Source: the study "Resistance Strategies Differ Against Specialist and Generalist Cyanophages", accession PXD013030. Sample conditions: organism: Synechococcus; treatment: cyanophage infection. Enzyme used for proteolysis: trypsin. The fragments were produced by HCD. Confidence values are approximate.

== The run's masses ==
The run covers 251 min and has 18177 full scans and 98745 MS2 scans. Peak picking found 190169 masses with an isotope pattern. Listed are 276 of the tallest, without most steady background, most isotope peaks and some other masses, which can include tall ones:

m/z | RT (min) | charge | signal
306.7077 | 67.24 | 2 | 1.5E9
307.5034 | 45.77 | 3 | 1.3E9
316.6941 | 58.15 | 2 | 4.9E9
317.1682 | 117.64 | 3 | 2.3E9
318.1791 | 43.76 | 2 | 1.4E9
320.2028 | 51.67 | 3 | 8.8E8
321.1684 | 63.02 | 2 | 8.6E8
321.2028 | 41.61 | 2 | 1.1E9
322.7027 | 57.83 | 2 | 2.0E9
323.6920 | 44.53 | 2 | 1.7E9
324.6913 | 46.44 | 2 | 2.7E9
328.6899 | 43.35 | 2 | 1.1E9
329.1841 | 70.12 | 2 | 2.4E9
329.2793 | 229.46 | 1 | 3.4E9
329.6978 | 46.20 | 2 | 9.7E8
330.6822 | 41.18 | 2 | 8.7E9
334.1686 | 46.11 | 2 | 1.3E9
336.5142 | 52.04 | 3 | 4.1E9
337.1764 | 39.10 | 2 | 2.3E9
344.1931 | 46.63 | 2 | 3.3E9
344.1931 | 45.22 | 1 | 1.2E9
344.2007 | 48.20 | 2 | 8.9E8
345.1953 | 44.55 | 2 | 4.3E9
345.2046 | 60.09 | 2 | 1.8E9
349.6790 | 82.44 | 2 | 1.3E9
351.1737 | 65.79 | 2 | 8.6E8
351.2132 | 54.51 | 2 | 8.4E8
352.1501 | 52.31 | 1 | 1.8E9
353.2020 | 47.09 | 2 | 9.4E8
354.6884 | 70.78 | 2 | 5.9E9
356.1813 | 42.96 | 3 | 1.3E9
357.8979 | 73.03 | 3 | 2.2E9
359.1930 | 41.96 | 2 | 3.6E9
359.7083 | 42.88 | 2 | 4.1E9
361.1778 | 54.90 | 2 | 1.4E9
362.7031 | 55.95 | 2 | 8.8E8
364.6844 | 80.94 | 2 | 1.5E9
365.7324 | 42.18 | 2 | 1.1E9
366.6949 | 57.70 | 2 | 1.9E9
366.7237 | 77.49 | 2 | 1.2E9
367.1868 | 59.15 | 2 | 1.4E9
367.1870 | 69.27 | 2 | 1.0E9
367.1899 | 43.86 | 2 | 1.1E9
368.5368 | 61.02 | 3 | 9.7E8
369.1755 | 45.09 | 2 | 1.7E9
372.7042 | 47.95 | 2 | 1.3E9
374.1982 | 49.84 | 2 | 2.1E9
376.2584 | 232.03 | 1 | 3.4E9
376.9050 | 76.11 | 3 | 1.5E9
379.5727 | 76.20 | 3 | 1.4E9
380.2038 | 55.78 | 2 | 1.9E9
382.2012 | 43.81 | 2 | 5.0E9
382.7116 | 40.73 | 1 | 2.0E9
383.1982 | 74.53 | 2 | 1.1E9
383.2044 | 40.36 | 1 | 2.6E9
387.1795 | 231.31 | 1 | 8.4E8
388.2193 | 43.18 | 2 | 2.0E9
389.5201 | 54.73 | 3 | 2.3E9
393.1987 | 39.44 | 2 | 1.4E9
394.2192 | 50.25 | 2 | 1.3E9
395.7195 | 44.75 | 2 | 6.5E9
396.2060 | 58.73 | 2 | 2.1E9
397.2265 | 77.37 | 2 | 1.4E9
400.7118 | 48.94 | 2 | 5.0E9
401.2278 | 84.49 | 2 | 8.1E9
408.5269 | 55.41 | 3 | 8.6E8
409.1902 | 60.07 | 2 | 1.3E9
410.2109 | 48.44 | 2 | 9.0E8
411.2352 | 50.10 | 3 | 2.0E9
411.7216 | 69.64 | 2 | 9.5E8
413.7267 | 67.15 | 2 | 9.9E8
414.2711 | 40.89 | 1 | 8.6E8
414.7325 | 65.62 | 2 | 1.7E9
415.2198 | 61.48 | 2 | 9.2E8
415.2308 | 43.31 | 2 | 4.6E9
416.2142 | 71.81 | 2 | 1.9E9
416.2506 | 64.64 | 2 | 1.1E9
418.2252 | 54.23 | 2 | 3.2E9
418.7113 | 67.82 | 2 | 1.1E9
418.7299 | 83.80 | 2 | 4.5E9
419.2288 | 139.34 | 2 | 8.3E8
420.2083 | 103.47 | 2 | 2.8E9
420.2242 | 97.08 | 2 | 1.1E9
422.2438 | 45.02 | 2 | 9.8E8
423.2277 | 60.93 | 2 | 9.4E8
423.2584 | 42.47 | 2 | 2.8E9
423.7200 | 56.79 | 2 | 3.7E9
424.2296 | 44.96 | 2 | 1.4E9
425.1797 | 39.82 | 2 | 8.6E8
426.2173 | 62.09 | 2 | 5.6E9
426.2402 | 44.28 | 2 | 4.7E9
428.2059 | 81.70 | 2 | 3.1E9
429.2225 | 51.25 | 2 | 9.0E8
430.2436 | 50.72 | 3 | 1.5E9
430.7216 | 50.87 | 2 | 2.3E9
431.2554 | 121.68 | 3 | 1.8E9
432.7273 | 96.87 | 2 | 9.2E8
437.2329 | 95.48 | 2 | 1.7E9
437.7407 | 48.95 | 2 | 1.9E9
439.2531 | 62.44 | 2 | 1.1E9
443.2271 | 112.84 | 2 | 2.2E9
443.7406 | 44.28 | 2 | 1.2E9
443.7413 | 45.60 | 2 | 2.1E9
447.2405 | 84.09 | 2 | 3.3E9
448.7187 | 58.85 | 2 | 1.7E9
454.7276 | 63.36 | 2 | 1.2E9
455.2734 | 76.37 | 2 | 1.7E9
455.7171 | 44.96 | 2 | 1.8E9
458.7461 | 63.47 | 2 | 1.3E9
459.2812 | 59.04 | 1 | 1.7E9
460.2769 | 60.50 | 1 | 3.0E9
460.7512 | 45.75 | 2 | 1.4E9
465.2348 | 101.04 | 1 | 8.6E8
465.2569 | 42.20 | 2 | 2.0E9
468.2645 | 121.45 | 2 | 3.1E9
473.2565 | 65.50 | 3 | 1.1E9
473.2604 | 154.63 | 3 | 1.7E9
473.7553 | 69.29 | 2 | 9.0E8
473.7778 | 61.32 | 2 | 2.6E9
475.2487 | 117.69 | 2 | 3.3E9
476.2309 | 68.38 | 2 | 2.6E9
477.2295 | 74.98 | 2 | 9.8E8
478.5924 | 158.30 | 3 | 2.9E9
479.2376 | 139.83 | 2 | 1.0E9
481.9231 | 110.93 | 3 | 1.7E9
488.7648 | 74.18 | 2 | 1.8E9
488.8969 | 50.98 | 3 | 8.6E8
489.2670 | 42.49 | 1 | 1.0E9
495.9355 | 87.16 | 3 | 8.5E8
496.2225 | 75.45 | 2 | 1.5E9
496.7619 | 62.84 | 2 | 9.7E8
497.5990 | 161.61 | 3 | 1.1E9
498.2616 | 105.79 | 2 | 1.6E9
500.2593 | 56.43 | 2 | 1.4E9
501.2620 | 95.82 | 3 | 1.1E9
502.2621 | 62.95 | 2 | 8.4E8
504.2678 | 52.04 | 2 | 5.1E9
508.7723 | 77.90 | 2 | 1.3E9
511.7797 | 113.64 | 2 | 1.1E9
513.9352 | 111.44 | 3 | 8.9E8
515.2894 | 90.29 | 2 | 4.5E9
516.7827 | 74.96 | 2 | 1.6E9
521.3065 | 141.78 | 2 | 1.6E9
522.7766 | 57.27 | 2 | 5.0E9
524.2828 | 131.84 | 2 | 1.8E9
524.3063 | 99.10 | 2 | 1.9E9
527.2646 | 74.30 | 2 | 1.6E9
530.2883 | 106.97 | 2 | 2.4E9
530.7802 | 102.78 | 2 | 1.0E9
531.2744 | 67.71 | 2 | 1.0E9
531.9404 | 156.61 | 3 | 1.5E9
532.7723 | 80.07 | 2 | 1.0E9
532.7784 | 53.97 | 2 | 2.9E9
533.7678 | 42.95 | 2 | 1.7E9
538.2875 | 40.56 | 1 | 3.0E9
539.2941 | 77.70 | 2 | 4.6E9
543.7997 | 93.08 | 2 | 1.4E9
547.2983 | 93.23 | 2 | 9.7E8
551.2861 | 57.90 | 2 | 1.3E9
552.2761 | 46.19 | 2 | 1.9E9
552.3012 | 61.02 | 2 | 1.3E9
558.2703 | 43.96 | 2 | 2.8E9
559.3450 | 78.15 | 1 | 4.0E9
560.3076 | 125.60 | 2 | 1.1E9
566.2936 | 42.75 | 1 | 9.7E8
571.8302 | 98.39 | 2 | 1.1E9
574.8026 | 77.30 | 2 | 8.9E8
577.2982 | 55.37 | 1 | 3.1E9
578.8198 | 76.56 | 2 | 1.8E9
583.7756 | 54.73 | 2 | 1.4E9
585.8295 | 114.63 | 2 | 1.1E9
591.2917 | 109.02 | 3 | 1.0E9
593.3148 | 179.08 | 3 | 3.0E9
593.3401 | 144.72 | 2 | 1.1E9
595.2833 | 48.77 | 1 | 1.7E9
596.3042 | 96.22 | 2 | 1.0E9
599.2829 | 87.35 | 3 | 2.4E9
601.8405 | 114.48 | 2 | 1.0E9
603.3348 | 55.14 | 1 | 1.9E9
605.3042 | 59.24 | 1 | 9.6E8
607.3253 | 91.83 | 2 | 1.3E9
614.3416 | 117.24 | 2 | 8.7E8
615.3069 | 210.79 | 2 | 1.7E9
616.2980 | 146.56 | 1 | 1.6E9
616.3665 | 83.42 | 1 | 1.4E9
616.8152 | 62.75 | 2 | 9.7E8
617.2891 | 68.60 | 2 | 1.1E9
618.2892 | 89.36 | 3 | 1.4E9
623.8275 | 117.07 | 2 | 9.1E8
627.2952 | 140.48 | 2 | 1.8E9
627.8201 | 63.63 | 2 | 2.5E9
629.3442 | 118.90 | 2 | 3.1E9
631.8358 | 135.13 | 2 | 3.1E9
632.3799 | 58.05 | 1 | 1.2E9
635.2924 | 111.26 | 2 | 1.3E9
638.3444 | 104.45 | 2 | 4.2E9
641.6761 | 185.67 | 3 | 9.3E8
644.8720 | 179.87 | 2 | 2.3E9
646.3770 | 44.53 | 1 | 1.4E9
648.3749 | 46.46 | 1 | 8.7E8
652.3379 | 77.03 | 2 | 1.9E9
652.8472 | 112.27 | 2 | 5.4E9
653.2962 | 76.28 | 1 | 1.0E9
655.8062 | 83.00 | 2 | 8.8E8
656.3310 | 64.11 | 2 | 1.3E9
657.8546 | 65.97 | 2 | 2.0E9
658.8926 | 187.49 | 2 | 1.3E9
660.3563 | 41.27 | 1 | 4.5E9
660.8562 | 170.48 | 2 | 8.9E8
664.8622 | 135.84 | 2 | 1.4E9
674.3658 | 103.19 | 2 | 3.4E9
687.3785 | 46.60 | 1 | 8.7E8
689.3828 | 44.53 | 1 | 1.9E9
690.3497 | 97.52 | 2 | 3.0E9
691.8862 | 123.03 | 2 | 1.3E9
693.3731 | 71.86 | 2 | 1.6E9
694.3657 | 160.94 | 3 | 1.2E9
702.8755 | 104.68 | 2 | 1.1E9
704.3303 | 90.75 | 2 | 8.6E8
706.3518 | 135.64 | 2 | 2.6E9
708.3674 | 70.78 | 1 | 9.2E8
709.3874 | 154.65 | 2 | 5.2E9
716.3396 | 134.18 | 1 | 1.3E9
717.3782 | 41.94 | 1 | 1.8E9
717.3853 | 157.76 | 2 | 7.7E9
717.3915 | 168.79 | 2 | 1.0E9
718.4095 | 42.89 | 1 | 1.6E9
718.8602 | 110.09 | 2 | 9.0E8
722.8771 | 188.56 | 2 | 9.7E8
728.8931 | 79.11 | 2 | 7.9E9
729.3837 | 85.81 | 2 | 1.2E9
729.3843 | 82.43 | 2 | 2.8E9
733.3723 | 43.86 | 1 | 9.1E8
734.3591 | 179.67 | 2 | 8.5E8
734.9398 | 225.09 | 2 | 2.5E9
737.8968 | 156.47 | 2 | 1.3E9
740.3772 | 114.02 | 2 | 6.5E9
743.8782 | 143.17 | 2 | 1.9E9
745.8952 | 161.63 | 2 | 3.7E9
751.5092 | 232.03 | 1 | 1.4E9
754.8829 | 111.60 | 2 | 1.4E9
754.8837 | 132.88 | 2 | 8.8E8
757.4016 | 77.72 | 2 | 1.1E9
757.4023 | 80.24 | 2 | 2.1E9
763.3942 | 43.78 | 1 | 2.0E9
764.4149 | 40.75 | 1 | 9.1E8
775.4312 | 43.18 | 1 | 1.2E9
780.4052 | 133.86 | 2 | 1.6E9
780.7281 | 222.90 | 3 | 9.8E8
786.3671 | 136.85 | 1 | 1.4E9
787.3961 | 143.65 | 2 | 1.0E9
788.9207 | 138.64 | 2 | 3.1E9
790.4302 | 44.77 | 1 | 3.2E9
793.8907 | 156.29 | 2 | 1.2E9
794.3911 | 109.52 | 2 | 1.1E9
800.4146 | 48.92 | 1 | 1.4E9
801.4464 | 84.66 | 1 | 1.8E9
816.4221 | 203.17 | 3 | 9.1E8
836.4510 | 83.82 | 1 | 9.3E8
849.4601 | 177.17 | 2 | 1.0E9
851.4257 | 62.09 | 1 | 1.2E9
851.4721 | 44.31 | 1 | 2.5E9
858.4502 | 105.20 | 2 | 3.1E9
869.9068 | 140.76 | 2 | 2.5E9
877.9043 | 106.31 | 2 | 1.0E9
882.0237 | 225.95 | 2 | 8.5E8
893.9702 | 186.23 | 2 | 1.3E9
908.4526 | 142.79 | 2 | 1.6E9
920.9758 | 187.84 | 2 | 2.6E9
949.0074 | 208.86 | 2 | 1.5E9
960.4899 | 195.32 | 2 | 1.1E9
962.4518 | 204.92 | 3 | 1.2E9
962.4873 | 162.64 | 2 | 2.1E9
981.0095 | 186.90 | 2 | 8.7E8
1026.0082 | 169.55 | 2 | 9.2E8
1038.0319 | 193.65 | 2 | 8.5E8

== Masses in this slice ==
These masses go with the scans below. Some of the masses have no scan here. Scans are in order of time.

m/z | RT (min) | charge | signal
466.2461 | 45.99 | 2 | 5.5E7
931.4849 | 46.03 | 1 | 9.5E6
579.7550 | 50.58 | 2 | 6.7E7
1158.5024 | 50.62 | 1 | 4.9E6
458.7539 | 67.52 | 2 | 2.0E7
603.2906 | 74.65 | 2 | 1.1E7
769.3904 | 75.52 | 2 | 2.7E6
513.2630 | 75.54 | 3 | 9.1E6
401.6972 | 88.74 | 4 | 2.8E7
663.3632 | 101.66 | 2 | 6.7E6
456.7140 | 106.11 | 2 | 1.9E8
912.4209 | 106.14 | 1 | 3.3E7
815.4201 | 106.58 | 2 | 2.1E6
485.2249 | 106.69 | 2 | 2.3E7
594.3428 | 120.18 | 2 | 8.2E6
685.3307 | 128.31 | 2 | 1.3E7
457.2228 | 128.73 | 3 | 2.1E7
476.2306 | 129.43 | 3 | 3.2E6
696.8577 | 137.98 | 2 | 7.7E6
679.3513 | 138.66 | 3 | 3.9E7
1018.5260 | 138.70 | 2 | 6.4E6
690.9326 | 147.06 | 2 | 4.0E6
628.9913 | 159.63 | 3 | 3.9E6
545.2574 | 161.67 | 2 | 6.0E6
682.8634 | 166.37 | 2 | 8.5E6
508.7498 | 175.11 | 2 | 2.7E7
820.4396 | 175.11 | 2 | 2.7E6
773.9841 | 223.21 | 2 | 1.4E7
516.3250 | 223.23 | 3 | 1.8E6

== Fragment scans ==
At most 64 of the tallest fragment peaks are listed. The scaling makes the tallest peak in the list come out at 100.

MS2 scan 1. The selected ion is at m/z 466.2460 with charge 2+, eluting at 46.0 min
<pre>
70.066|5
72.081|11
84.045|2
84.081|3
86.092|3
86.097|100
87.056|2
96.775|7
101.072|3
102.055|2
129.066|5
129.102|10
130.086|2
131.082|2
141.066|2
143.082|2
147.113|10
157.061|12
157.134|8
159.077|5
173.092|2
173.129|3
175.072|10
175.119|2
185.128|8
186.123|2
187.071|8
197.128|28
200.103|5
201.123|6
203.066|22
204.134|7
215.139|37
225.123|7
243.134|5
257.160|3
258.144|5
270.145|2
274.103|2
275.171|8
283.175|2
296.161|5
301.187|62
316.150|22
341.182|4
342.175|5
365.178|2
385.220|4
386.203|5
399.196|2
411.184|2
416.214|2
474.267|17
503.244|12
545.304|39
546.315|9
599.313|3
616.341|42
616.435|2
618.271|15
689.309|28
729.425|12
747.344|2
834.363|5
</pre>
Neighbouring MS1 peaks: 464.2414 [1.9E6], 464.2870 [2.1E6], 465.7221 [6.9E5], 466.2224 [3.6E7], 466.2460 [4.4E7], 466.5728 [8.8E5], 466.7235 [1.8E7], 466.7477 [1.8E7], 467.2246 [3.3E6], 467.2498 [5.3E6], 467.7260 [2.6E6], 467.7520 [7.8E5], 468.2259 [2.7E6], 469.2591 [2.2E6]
Interpreted peaks:
  84.045 immonium Q-17
  84.081 immonium K-17
  86.097 immonium L/I
  101.072 immonium Q
  129.102 y1-18
  130.086 y1-17
  143.082 int(AA)
  147.113 y1
  157.134 int(LA-28)
  175.072 a2
  185.128 int(LA)
  200.103 int(AQ)
  203.066 b2
  257.160 y2-18
  258.144 y2-17
  275.171 y2
  316.150 b3
  342.175 int(AAAQ)
  385.220 y3-18
  386.203 y3-17
  399.196 int(AAQQ)
  474.267 y4
  545.304 y5
  599.313 y6-17
  616.341 y6
  729.425 y7
Peptide call: SDLAAAQQK
Certainty: 99%

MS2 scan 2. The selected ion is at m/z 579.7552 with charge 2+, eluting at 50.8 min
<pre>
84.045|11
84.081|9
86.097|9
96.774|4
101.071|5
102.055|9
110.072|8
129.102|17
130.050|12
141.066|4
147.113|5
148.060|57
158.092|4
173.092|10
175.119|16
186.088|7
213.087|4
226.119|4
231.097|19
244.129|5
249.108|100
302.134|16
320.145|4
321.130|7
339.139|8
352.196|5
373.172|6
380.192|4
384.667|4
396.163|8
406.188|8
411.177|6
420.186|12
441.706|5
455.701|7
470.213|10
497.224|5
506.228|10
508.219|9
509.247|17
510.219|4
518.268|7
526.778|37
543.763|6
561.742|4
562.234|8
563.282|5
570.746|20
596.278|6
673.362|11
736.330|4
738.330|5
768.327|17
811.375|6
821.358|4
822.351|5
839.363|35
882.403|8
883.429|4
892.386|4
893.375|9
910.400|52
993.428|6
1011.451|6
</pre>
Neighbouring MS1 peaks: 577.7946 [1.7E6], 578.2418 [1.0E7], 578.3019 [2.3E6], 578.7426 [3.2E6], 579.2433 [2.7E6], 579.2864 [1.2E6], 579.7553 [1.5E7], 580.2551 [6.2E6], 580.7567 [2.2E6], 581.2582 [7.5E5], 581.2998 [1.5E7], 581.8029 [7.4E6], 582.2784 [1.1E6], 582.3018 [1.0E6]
Interpreted peaks:
  84.045 immonium E-18
  86.097 immonium L/I
  102.055 immonium E
  110.072 immonium H
  130.050 y1-18
  148.060 y1
  173.092 int(AT)
  226.119 int(AAT-18)
  231.097 y2-18
  244.129 int(AAT)
  249.108 y2
  302.134 y3-18
  320.145 y3
  321.130 b3-18
  339.139 b3
  373.172 y4-18
  384.667 b8^2
  396.163 b4
  411.177 b9-18^2
  420.186 b9^2
  455.701 b10^2
  470.213 y10-18^2
  497.224 b11-18^2
  506.228 b11^2
  509.247 b5
  570.746 prec-18^2
  596.278 b6
  768.327 b8
  821.358 b9-18
  839.363 b9
  882.403 a10
  892.386 b10-18
  893.375 b10-17
  910.400 b10
  993.428 b11-18
  1011.451 b11
Peptide call: SNHGLSGDAATE
Certainty: 99%

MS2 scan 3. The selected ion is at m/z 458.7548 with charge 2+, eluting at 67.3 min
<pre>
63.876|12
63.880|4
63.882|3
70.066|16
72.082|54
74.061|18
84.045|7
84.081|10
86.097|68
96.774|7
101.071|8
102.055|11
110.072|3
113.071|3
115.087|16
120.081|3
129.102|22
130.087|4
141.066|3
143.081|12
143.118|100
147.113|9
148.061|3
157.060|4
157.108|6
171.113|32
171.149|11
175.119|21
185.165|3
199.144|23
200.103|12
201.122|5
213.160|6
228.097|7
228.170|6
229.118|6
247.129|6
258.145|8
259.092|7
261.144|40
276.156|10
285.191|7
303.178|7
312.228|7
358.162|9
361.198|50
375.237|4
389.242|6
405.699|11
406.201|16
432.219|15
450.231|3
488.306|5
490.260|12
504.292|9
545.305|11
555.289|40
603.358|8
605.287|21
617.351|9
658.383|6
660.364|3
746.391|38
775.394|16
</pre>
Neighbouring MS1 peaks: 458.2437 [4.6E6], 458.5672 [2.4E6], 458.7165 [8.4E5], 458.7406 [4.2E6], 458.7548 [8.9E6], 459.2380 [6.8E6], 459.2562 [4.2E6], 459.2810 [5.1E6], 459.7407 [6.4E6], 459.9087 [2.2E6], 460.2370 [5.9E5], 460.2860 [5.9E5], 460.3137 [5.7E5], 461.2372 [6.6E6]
Interpreted peaks:
  72.082 immonium V
  84.045 immonium E-18
  84.081 immonium K-17
  86.097 immonium L/I
  102.055 immonium E
  129.102 y1-18
  130.087 y1-17
  143.118 a2
  147.113 y1
  171.113 b2
  258.145 y2-18
  276.156 y2
  358.162 int(VEE)
  389.242 y3
  488.306 y4
  617.351 y5
  746.391 y6
Peptide call: AVEEVIEK
Certainty: 99%

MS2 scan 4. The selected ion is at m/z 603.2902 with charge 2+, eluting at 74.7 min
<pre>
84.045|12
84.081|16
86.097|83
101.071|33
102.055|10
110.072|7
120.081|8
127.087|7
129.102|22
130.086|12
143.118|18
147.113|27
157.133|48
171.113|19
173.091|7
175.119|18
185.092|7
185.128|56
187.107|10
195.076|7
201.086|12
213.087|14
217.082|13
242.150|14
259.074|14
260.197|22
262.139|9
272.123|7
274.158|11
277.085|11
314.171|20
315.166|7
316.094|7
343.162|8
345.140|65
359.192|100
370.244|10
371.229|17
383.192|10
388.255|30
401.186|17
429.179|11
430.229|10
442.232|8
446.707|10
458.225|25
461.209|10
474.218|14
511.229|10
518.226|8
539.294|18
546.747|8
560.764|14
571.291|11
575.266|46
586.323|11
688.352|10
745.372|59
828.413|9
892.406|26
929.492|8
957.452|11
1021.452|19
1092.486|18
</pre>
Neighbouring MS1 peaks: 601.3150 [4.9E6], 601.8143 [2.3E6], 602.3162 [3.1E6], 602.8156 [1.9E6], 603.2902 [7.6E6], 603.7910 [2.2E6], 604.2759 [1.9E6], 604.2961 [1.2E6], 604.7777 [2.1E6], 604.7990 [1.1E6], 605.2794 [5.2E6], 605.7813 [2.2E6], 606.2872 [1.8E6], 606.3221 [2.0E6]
Interpreted peaks:
  84.045 immonium E-18
  84.081 immonium K-17
  86.097 immonium L/I
  102.055 immonium E
  129.102 y1-18
  130.086 y1-17
  143.118 int(GI-28)
  147.113 y1
  157.133 a2
  171.113 int(GI)
  173.091 int(AE-28)
  185.092 int(DP-28)
  185.128 b2
  201.086 int(AE)
  213.087 int(DP)
  217.082 int(TD)
  259.074 int(EM[+15.9949]-18)
  262.139 y2
  277.085 int(EM[+15.9949])
  314.171 b3
  359.192 y3
  446.707 y8^2
  461.209 b4
  474.218 y4
  511.229 y9^2
  518.226 b5
  546.747 y10^2
  571.291 prec-64^2
  575.266 y5
  688.352 y6
  745.372 y7
  828.413 y8-64
  892.406 y8
  957.452 y9-64
  1021.452 y9
  1092.486 y10
Peptide call: LAEM[+15.9949]GITDPDK
Certainty: 99%

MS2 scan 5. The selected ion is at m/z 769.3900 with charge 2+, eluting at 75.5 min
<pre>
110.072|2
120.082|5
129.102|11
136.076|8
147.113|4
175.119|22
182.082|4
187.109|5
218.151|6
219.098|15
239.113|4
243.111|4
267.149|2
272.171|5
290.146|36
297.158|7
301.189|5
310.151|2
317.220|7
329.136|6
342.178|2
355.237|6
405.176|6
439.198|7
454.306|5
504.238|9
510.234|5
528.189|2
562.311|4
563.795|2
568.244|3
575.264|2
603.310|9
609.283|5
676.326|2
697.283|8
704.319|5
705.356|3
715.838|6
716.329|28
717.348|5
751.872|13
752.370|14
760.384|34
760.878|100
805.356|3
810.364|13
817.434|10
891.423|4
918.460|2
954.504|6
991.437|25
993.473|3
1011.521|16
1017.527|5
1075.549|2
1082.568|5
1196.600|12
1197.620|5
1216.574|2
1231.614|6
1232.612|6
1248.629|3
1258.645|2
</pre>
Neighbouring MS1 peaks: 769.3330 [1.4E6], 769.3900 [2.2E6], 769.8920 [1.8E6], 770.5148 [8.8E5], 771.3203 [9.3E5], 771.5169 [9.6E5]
Interpreted peaks:
  110.072 immonium H
  175.119 y1
  239.113 int(HT)
  243.111 b3
  290.146 y2
  342.178 b4
  405.176 y3
  439.198 b5-17
  504.238 y4
  510.234 b6-17
  603.310 y5
  704.319 b8-17
  705.356 y14^2
  760.384 prec-18^2
  760.878 prec-17^2
  805.356 b9-17
  817.434 y7
  918.460 b10-17
  954.504 y8
  1011.521 y9
  1017.527 b11-17
  1082.568 y10
  1196.600 y11
  1231.614 b13-17
  1232.612 b13-17+i
  1248.629 b13
Peptide call: QGGVNAGHTIVVDDR
Certainty: 99%

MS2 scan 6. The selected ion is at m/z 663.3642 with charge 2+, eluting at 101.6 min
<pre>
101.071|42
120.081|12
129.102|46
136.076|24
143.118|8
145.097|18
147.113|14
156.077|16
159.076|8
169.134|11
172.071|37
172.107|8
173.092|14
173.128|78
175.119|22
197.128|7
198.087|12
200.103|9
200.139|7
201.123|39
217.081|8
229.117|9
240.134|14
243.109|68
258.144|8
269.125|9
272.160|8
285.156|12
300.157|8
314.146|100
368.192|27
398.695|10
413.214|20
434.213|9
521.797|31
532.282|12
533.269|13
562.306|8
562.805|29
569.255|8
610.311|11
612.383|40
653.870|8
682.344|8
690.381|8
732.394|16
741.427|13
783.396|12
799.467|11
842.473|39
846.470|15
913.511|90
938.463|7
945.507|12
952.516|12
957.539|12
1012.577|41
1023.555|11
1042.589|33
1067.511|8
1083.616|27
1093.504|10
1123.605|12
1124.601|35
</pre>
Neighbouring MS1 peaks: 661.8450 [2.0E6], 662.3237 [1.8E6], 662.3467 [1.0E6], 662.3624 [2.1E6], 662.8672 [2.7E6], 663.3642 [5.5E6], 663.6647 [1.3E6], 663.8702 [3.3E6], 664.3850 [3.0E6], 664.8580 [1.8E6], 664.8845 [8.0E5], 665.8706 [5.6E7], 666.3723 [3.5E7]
Interpreted peaks:
  101.071 a1
  175.119 y1
  243.109 b2
  272.160 int(VAT)
  285.156 int(NAV)
  314.146 b3
  413.214 b4
  612.383 y5
  741.427 y6
  842.473 y7
  913.511 y8
  1012.577 y9
  1083.616 y10
Peptide call: [+57.0215]-ANAVATEPILNR
Certainty: 70%
Lower-ranked matches: none of these 30%

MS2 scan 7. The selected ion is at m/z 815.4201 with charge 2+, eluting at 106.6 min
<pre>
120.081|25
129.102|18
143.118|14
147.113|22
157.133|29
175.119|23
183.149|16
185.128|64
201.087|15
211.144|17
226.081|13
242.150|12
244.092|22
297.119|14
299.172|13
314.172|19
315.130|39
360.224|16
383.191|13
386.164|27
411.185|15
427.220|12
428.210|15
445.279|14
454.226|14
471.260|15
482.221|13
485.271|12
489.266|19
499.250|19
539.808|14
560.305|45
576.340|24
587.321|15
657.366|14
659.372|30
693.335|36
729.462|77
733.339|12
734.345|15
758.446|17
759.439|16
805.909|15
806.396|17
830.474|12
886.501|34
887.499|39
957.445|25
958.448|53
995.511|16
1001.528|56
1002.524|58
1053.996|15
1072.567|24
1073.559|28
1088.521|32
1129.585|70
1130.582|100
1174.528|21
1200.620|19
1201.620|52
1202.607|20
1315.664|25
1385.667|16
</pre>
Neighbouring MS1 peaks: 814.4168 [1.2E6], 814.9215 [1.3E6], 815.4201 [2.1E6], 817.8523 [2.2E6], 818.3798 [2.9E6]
Interpreted peaks:
  157.133 a2
  175.119 y1
  185.128 b2
  314.172 b3
  733.339 y6
  734.345 y6+i
  805.909 prec-18^2
  806.396 prec-17^2
  1202.607 y10
  1315.664 y11
Peptide call: LAEIAQRNNESVER at M+1
Certainty: 30%
Lower-ranked matches: none of these 70%

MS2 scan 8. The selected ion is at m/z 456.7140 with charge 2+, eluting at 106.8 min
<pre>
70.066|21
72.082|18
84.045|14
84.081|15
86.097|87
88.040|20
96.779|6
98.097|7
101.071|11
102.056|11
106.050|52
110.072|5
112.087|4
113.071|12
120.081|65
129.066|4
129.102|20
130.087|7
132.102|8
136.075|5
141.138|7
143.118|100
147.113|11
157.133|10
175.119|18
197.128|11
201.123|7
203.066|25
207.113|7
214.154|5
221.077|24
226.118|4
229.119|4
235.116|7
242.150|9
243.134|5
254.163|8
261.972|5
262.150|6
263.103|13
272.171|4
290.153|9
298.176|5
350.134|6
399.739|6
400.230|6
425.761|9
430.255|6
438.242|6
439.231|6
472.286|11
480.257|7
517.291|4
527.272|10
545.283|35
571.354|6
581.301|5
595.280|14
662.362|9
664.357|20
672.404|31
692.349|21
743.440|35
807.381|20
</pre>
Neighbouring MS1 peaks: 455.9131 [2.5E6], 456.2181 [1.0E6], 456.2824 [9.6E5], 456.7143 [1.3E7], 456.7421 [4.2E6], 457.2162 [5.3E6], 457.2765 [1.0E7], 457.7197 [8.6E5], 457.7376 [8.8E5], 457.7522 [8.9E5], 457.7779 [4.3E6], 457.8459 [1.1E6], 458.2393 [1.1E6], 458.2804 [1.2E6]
Interpreted peaks:
  70.066 immonium P
  88.040 y1-18
  106.050 y1
  112.087 immonium R-17
  120.081 immonium F
  203.066 y2-18
  221.077 y2
  254.163 b2
  350.134 y3-18
  517.291 a5
  527.272 b5-18
  545.283 b5
  664.357 a6
  692.349 b6
  807.381 b7
Peptide call: RPGFSFDS
Certainty: 90%

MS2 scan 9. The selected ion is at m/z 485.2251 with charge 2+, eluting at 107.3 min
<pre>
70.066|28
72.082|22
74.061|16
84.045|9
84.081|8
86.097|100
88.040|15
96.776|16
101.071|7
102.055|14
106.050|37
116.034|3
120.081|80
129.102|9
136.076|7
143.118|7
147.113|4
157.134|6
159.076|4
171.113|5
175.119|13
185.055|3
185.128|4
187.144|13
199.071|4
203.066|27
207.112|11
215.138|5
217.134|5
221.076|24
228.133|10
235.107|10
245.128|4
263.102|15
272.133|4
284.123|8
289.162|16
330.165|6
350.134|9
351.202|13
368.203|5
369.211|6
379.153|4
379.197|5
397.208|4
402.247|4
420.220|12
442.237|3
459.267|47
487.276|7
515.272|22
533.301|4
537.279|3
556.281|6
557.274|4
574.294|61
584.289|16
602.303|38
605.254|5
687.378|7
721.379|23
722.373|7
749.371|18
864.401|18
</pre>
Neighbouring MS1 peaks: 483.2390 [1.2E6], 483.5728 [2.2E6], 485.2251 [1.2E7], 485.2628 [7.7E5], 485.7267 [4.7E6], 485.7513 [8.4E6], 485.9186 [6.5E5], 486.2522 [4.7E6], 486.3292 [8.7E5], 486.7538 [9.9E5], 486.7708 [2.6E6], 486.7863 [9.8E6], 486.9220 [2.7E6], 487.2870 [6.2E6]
Relative to scan 8, this peptide measures about 57.02 Da heavier. Shared peaks include that scan's y1 and y2. Shifted by that mass: that scan's b5 to 602.303, b6 to 749.371, b7 to 864.401.
Interpreted peaks:
  70.066 immonium P
  88.040 y1-18
  106.050 y1
  120.081 immonium F
  203.066 y2-18
  221.076 y2
  350.134 y3-18
  368.203 b3
  487.276 a4
  515.272 b4
  584.289 b5-18
  602.303 b5
  721.379 a6
  749.371 b6
  864.401 b7
Peptide call: [+57.0215]-RPGFSFDS
Certainty: 65%
Lower-ranked matches: none of these 35%

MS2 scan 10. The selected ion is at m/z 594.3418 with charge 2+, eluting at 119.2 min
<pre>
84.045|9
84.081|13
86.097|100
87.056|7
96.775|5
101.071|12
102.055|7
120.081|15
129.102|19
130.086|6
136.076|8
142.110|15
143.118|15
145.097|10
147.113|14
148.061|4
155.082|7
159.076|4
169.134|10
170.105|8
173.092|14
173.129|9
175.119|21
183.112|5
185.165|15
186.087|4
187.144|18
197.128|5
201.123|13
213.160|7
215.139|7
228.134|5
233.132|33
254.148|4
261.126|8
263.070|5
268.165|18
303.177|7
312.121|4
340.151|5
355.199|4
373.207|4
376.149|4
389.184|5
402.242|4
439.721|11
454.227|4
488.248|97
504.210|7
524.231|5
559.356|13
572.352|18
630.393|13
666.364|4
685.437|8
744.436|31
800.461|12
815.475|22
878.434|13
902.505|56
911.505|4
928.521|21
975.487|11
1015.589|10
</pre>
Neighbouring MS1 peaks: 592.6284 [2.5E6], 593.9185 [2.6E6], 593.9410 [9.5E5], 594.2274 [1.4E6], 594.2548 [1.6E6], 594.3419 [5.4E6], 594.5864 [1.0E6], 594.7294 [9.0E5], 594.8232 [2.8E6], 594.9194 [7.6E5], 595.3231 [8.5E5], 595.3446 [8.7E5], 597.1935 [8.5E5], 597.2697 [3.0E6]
Interpreted peaks:
  86.097 immonium L/I
  87.056 immonium N
  145.097 a2
  155.082 b2-18
  173.092 b2
  175.119 y1
  268.165 b3-18
  355.199 b4-18
  373.207 b4
  559.356 y5
  630.393 y6
  744.436 y7
  815.475 y8
  902.505 y9
  1015.589 y10
Peptide call: ATISANASAIIR
Certainty: 99%

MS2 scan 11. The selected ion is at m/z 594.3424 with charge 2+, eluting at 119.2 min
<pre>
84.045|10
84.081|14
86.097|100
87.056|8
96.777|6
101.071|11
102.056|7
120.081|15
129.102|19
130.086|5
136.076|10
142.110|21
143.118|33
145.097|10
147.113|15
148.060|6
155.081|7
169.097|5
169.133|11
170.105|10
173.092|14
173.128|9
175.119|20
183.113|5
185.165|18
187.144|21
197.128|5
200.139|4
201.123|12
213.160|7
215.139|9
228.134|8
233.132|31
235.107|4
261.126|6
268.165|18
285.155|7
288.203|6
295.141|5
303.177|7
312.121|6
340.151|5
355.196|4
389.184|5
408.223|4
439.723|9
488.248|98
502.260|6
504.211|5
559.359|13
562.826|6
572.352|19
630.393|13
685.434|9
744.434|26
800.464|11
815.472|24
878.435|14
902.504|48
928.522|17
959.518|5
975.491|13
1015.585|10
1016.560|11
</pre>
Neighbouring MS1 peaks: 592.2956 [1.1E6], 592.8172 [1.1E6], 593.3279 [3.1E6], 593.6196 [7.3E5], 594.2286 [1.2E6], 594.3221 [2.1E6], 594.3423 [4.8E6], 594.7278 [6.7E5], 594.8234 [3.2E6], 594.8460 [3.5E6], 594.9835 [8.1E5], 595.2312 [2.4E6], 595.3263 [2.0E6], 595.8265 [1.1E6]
Same precursor as scan 10 and at about the same time. Shared peaks include that scan's b2, y1, y5, y6, y7, y8, y9 and y10.
Interpreted peaks:
  86.097 immonium L/I
  87.056 immonium N
  145.097 a2
  155.081 b2-18
  173.092 b2
  175.119 y1
  268.165 b3-18
  288.203 y2
  355.196 b4-18
  559.359 y5
  630.393 y6
  744.434 y7
  815.472 y8
  902.504 y9
  1015.585 y10
Peptide call: ATISANASAIIR
Certainty: 99%

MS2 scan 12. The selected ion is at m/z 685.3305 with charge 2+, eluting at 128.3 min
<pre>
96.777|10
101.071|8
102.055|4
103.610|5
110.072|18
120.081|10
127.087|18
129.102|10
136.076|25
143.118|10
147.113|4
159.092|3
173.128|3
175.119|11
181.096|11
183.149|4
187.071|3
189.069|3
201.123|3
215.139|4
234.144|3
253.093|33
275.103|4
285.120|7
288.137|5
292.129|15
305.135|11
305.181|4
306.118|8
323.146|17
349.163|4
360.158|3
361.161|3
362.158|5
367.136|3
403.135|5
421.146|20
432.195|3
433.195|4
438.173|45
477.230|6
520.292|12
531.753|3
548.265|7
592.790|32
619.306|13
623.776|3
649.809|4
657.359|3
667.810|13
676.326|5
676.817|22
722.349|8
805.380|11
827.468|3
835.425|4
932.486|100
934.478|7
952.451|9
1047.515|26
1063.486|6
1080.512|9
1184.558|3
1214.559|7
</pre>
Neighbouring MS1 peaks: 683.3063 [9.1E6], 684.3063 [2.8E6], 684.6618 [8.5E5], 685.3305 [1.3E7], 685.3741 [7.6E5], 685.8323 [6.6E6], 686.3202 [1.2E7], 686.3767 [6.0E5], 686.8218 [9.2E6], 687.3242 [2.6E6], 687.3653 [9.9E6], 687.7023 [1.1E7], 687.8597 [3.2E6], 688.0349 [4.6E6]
Interpreted peaks:
  110.072 immonium H
  173.128 int(IS-28)
  175.119 y1
  201.123 int(IS)
  215.139 int(LT)
  253.093 int(HD)
  305.135 b3-18
  306.118 b3-17
  323.146 b3
  360.158 int(DML)
  367.136 int(NHD)
  421.146 b4-17
  438.173 b4
  520.292 y4
  592.790 y10^2
  649.809 y11^2
  676.326 prec-18^2
  676.817 prec-17^2
  722.349 y6
  932.486 y8
  1047.515 y9
Peptide call: ANHDPISDMLTR
Certainty: 99%

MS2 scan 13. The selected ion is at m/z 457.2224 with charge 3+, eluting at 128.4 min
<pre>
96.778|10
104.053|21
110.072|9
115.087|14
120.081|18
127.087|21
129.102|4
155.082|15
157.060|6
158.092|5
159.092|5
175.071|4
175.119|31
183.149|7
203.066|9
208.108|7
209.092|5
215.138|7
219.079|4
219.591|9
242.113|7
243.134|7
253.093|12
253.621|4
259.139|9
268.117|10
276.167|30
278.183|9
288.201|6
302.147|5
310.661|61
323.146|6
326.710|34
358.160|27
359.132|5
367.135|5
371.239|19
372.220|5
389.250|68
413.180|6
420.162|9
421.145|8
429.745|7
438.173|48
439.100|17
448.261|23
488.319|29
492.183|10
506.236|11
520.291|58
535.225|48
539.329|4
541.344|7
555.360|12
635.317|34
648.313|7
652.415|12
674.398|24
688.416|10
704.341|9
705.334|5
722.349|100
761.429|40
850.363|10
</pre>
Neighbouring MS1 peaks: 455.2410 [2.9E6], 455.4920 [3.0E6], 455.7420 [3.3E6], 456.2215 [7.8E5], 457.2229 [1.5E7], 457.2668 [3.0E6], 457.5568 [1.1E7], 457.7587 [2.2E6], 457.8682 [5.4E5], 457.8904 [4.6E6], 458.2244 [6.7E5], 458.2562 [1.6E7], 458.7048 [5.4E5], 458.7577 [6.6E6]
Same neutral mass as scan 12, at another charge and at about the same time. Recurring here: scan 12's b3, b4, y1, y4 and y6.
Interpreted peaks:
  104.053 immonium M
  110.072 immonium H
  158.092 a2
  175.071 int(SD-28)
  175.119 y1
  203.066 int(SD)
  215.138 int(LT)
  219.591 b4^2
  253.093 int(HD)
  259.139 y2-17
  268.117 b5^2
  276.167 y2
  323.146 b3
  367.135 int(NHD)
  371.239 y3-18
  372.220 y3-17
  389.250 y3
  420.162 b4-18
  421.145 b4-17
  438.173 b4
  520.291 y4
  535.225 b5
  635.317 y5
  648.313 b6
  704.341 y6-18
  722.349 y6
  850.363 b8
Peptide call: ANHDPISDMLTR
Certainty: 99%

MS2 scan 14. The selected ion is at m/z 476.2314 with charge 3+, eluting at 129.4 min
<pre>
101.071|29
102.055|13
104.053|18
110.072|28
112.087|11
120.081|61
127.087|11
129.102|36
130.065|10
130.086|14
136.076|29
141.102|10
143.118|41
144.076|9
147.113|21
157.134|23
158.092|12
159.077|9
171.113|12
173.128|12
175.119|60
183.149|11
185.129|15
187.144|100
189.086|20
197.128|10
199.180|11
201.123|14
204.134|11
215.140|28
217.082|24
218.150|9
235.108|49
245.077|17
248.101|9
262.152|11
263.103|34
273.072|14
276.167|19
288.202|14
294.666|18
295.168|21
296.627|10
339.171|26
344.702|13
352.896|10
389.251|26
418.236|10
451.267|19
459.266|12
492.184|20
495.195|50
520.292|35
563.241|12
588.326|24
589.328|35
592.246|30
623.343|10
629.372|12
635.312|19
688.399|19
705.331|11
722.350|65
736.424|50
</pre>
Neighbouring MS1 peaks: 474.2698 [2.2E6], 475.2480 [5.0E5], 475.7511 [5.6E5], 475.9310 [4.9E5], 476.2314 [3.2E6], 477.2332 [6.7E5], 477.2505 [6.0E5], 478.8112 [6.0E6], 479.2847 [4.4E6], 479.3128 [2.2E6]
Interpreted peaks:
  101.071 a1
  104.053 immonium M
  110.072 immonium H
  112.087 immonium R-17
  158.092 y1-17
  175.119 y1
  248.101 b4^2
  276.167 y2
  296.627 b5^2
  389.251 y3
  495.195 b4
  520.292 y4
  592.246 b5
  635.312 y5
  705.331 b6
  722.350 y6
Peptide call: [+57.0215]-ANHDPISDMLTR
Certainty: 45%
Lower-ranked matches: ANH[+57.0215]DPISDMLTR 20%; ANHD[+57.0215]PISDMLTR 5%; none of these 30%

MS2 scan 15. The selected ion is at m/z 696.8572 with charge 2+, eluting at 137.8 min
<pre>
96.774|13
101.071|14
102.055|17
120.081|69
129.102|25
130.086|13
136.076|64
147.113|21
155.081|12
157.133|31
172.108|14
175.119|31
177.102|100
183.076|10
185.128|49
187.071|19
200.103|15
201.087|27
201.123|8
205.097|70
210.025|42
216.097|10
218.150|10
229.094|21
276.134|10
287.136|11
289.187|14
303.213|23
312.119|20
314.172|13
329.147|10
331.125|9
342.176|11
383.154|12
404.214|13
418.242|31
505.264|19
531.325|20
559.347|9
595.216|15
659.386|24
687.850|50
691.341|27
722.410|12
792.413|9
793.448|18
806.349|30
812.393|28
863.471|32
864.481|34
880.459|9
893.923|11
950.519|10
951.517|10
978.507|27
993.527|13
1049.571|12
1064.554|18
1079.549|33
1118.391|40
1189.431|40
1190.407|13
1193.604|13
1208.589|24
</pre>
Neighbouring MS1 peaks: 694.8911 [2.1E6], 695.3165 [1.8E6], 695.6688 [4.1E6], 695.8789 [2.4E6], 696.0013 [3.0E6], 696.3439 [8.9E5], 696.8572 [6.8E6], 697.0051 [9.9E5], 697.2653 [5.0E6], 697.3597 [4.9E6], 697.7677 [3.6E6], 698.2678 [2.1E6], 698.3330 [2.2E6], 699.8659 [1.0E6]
Interpreted peaks:
  101.071 a1
  102.055 immonium E
  129.102 y1-18
  130.086 y1-17
  136.076 immonium Y
  147.113 y1
  172.108 a2
  183.076 b2-17
  200.103 b2
  312.119 b3-17
  329.147 b3
  383.154 b4-17
  559.347 y5
  687.850 prec-18^2
  722.410 y6
  793.448 y7
  864.481 y8
  993.527 y9
  1064.554 y10
  1193.604 y11
Peptide call: QAEAEAAYGELLK
Certainty: 99%

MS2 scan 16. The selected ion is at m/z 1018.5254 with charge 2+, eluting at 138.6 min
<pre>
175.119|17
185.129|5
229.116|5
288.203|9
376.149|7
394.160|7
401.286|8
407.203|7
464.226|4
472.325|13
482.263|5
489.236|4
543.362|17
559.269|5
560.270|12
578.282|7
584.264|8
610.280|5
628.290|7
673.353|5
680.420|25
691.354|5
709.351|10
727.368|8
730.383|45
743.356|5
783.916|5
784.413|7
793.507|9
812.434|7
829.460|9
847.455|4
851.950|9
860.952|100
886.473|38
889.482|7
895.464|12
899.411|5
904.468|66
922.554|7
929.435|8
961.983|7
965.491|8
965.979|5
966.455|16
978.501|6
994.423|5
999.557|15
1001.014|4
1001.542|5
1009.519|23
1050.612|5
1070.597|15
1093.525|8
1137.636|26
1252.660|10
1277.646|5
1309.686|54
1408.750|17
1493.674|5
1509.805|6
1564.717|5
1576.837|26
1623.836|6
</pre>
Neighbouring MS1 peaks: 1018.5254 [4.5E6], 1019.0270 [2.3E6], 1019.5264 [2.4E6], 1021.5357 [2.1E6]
Interpreted peaks:
  175.119 y1
  185.129 int(AL)
  229.116 b2
  288.203 y2
  401.286 y3
  472.325 y4
  543.362 y5
  610.280 b7-18
  628.290 b7
  680.420 y6
  709.351 b8-18
  727.368 b8
  783.916 y15^2
  784.413 y15^2+i
  793.507 y7
  812.434 y16^2
  851.950 y17-18^2
  860.952 y17^2
  895.464 y18-18^2
  899.411 b10
  904.468 y18^2
  922.554 y8
  961.983 y19^2
  1009.519 prec-18^2
  1050.612 y9
  1137.636 y10
  1252.660 y11
  1309.686 y12
  1408.750 y13
  1493.674 b15
  1509.805 y14
  1564.717 b16
  1623.836 y16
Peptide call: IDSPGGTVGDSQEIHAALLR
Certainty: 99%

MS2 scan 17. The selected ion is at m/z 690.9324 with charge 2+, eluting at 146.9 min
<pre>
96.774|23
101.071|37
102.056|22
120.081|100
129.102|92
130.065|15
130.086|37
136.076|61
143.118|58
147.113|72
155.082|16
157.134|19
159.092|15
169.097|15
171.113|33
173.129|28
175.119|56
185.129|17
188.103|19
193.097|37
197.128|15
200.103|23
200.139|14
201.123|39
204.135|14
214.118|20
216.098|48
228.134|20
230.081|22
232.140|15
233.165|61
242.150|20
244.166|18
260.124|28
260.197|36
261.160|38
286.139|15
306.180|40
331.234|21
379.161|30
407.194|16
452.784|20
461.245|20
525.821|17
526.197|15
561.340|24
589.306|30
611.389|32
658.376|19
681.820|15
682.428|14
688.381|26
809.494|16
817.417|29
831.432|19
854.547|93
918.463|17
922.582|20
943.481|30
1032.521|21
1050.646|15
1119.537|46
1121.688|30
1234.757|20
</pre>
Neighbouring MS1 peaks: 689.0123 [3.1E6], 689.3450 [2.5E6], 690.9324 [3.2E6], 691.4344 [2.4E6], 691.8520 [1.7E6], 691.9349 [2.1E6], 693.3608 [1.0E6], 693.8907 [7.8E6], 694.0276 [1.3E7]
Interpreted peaks:
  101.071 immonium Q
  102.056 immonium E
  129.102 y1-18
  130.086 y1-17
  147.113 y1
  260.197 y2
  331.234 y3
  452.784 b8-18^2
  525.821 b9^2
  561.340 b10^2
  611.389 b5
  682.428 prec-17^2
  809.494 b7
  922.582 b8
  1050.646 b9
  1121.688 b10
  1234.757 b11
Peptide call: RLVLEPTLQALK
Certainty: 98%

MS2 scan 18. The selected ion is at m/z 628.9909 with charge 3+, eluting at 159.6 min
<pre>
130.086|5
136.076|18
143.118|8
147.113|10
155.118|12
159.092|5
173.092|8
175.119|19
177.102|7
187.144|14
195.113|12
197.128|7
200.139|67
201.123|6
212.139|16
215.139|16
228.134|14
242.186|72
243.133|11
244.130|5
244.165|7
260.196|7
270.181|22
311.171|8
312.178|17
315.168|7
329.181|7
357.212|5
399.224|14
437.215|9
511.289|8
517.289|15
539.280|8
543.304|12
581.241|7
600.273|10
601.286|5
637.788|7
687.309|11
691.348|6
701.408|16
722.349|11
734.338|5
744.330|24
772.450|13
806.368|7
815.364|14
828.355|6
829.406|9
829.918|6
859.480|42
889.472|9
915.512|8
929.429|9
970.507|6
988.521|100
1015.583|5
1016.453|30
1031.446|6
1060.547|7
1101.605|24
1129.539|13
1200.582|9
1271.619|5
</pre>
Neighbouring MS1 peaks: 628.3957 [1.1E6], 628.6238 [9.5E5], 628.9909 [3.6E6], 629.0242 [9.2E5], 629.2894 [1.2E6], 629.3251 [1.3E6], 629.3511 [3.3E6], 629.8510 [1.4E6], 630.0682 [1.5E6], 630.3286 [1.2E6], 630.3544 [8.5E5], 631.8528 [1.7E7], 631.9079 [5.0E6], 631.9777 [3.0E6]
Interpreted peaks:
  159.092 immonium W
  175.119 y1
  200.139 a2
  228.134 b2
  244.130 int(TAA)
  311.171 b3-18
  312.178 y2
  315.168 int(TAAA)
  329.181 b3
  357.212 int(ITAA)
  543.304 b5
  722.349 y13^2
  829.406 y15^2
  929.429 y7
  1016.453 y8
  1129.539 y9
  1200.582 y10
  1271.619 y11
Peptide call: [+57.0215]-GITITAAAISTSWQDHR
Certainty: 70%
Lower-ranked matches: none of these 30%

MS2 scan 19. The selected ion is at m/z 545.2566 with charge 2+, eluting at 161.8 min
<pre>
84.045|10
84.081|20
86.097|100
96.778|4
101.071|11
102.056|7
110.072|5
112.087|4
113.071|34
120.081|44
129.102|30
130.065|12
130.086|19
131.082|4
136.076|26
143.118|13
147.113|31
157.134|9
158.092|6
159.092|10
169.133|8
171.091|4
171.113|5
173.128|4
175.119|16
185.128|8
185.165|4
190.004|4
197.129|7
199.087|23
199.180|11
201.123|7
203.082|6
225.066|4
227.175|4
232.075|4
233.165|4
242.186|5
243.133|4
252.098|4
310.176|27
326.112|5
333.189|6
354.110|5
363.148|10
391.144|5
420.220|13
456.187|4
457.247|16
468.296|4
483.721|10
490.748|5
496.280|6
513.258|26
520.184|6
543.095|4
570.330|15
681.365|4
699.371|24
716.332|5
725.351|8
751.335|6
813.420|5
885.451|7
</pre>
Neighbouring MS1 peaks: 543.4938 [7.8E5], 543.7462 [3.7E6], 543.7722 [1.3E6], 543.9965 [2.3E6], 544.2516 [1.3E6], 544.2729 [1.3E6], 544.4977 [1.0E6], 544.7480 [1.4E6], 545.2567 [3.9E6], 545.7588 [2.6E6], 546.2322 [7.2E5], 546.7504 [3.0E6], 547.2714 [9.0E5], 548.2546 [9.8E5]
Interpreted peaks:
  84.045 immonium E-18
  84.081 immonium K-17
  86.097 immonium L/I
  102.056 immonium E
  120.081 immonium F
  129.102 y1-18
  130.086 y1-17
  136.076 immonium Y
  147.113 y1
  159.092 immonium W
  243.133 int(EI)
  310.176 y2
  363.148 a2
  391.144 b2
  456.187 b3-64
  457.247 y3
  513.258 prec-64^2
  520.184 b3
  570.330 y4
  681.365 y5-18
  699.371 y5
  885.451 y6
Peptide call: [+57.0215]-M[+15.9949]WEIFYK
Certainty: 85%
Lower-ranked matches: none of these 15%

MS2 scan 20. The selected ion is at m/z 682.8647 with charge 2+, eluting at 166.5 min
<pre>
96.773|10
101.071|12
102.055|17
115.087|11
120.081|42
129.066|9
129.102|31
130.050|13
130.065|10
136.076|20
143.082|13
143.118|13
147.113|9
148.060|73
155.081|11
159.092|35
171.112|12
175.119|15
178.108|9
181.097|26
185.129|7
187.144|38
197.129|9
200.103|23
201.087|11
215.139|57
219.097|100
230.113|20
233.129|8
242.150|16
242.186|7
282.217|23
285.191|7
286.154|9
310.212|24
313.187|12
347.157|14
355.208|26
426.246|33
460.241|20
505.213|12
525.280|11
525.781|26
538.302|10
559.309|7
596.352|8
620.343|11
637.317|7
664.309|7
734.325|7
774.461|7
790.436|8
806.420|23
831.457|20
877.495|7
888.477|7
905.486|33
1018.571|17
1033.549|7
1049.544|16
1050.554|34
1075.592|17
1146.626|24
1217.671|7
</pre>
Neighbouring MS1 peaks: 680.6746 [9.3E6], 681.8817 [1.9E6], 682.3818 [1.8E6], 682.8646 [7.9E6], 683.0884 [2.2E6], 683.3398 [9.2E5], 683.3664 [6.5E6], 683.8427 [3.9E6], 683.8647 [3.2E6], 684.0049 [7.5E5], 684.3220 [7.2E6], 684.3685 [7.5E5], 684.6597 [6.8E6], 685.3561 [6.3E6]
Interpreted peaks:
  102.055 immonium E
  130.050 y1-18
  136.076 immonium Y
  148.060 y1
  159.092 immonium W
  200.103 int(GAA)
  201.087 y2-18
  219.097 y2
  242.150 int(LGA)
  242.186 b2
  313.187 int(LGAA)
  347.157 y4
  460.241 y5
  538.302 b10^2
  559.309 y6
  620.343 b6
  806.420 b7
  877.495 a8
  905.486 b8
  1018.571 b9
  1075.592 b10
  1146.626 b11
  1217.671 b12
Peptide call: LKGYSAWVLGAAE
Certainty: 99%

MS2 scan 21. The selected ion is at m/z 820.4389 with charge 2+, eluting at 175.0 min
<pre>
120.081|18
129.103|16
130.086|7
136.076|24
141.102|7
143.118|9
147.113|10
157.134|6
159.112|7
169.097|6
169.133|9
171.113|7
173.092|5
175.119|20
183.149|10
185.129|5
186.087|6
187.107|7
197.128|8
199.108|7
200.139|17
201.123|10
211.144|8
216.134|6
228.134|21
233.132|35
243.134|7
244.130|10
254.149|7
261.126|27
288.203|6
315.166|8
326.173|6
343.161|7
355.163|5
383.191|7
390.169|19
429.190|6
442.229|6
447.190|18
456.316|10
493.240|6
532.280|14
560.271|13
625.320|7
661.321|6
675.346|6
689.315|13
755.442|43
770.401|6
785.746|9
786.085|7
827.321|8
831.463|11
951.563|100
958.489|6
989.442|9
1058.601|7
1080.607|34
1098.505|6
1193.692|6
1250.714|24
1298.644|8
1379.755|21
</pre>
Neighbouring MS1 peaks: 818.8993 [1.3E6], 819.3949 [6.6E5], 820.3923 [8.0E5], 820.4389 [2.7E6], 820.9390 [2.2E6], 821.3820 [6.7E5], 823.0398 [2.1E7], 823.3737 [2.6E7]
Interpreted peaks:
  143.118 int(GL-28)
  171.113 int(GL)
  175.119 y1
  183.149 int(PL-28)
  197.128 b2-64
  211.144 int(PL)
  233.132 a2
  243.134 int(IE)
  261.126 b2
  288.203 y2
  326.173 b3-64
  383.191 b4-64
  390.169 b3
  447.190 b4
  532.280 a5
  560.271 b5
  625.320 b6-64
  661.321 a6
  689.315 b6
  755.442 y6
  951.563 y8
  1080.607 y9
  1193.692 y10
  1250.714 y11
  1379.755 y12
Peptide call: M[+15.9949]IEGLEPVPLQELR
Certainty: 99%

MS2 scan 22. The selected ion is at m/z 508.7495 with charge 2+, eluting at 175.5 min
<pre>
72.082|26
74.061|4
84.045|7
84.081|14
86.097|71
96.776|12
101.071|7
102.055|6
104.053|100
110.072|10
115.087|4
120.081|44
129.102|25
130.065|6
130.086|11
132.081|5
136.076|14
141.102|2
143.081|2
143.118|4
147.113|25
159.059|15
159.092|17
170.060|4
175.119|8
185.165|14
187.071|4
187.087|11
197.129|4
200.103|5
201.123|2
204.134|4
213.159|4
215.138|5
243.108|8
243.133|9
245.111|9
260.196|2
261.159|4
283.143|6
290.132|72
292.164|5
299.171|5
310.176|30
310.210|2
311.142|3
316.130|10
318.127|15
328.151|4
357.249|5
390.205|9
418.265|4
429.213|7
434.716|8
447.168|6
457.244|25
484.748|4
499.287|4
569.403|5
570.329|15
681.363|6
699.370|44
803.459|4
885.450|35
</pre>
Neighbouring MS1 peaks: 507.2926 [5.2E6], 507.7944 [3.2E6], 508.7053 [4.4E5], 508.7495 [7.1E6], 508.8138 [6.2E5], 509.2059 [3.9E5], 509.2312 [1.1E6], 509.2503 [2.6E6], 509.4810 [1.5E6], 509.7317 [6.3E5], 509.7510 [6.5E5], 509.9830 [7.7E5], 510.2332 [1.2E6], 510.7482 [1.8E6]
Relative to scan 19, the neutral mass is about 73.01 Da lighter. Recurring here: that scan's y1, y2, y3, y4, y5 and y6. Shifted by that mass: scan 19's b2 to 318.127, b3 to 447.168.
Interpreted peaks:
  84.045 immonium E-18
  84.081 immonium K-17
  86.097 immonium L/I
  102.055 immonium E
  104.053 immonium M
  120.081 immonium F
  129.102 y1-18
  130.086 y1-17
  136.076 immonium Y
  147.113 y1
  159.092 immonium W
  215.138 int(EI-28)
  243.133 int(EI)
  261.159 int(IF)
  283.143 int(FY-28)
  290.132 a2
  292.164 y2-18
  310.176 y2
  311.142 int(FY)
  316.130 int(WE)
  318.127 b2
  390.205 int(EIF)
  429.213 int(WEI)
  434.716 y6-17^2
  447.168 b3
  457.244 y3
  570.329 y4
  681.363 y5-18
  699.370 y5
  885.450 y6
Peptide call: MWEIFYK
Certainty: 99%

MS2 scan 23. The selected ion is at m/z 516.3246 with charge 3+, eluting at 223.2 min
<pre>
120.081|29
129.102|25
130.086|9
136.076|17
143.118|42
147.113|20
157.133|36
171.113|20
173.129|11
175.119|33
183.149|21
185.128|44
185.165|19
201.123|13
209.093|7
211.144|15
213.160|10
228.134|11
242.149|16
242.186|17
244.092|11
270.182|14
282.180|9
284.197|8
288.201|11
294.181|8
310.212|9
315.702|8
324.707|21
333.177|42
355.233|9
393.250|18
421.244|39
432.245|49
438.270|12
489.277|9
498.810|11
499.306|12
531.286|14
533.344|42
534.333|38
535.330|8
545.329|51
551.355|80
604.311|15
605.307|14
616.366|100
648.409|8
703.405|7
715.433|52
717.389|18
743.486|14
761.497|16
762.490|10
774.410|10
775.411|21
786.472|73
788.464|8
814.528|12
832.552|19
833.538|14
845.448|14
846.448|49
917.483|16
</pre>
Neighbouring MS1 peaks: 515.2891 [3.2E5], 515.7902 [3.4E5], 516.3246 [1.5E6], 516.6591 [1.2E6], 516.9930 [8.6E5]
Interpreted peaks:
  129.102 y1-18
  130.086 y1-17
  143.118 int(AV-28)
  147.113 y1
  171.113 int(AV)
  183.149 int(PL-28)
  185.165 int(LV-28)
  209.093 b2-17
  211.144 int(PL)
  213.160 int(LV)
  242.149 int(AVA)
  270.182 int(LVG)
  282.180 int(PIA)
  284.197 int(IAV)
  310.212 int(PLV)
  333.177 y3
  355.233 int(IAVA)
  421.244 b4-17
  432.245 y4
  438.270 b4
  498.810 y10^2
  533.344 b5-18
  534.333 b5-17
  545.329 y5
  551.355 b5
  616.366 y6
  648.409 b6
  715.433 y7
  743.486 b7-18
  761.497 b7
  786.472 y8
Peptide call: QPLVLPIAVALVGEK
Certainty: 99%
Probable second peptide in the scan: LAAGLDNVTR (2+, m/z 515.29): y1 175.119, b2 185.128, y4 489.277, y6 717.389, y7 774.410, y8 845.448

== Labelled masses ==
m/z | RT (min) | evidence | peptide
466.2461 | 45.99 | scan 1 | SDLAAAQQK
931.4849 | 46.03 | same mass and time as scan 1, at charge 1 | SDLAAAQQK
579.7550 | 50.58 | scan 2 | SNHGLSGDAATE
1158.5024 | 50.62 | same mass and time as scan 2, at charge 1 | SNHGLSGDAATE
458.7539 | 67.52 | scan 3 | AVEEVIEK
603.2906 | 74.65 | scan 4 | LAEM[+15.9949]GITDPDK
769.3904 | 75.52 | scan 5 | QGGVNAGHTIVVDDR
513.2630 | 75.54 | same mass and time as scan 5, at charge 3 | QGGVNAGHTIVVDDR
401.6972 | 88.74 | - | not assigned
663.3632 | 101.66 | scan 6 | [+57.0215]-ANAVATEPILNR (uncertain)
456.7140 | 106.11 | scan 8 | RPGFSFDS
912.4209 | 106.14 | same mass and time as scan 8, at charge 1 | RPGFSFDS
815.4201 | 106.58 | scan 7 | LAEIAQRNNESVER at M+1 (only a guess)
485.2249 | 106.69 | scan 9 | [+57.0215]-RPGFSFDS (uncertain)
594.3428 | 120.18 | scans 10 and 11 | ATISANASAIIR
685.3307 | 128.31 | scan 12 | ANHDPISDMLTR
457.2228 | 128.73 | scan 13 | ANHDPISDMLTR
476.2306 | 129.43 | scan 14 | [+57.0215]-ANHDPISDMLTR (only a guess)
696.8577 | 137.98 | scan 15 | QAEAEAAYGELLK
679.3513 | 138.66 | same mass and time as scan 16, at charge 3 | IDSPGGTVGDSQEIHAALLR
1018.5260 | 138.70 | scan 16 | IDSPGGTVGDSQEIHAALLR
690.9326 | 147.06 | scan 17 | RLVLEPTLQALK
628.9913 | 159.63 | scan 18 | [+57.0215]-GITITAAAISTSWQDHR (uncertain)
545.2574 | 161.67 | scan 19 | [+57.0215]-M[+15.9949]WEIFYK
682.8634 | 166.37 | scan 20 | LKGYSAWVLGAAE
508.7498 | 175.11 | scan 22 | MWEIFYK
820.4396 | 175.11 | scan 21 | M[+15.9949]IEGLEPVPLQELR
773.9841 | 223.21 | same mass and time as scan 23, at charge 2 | QPLVLPIAVALVGEK
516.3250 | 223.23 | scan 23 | QPLVLPIAVALVGEK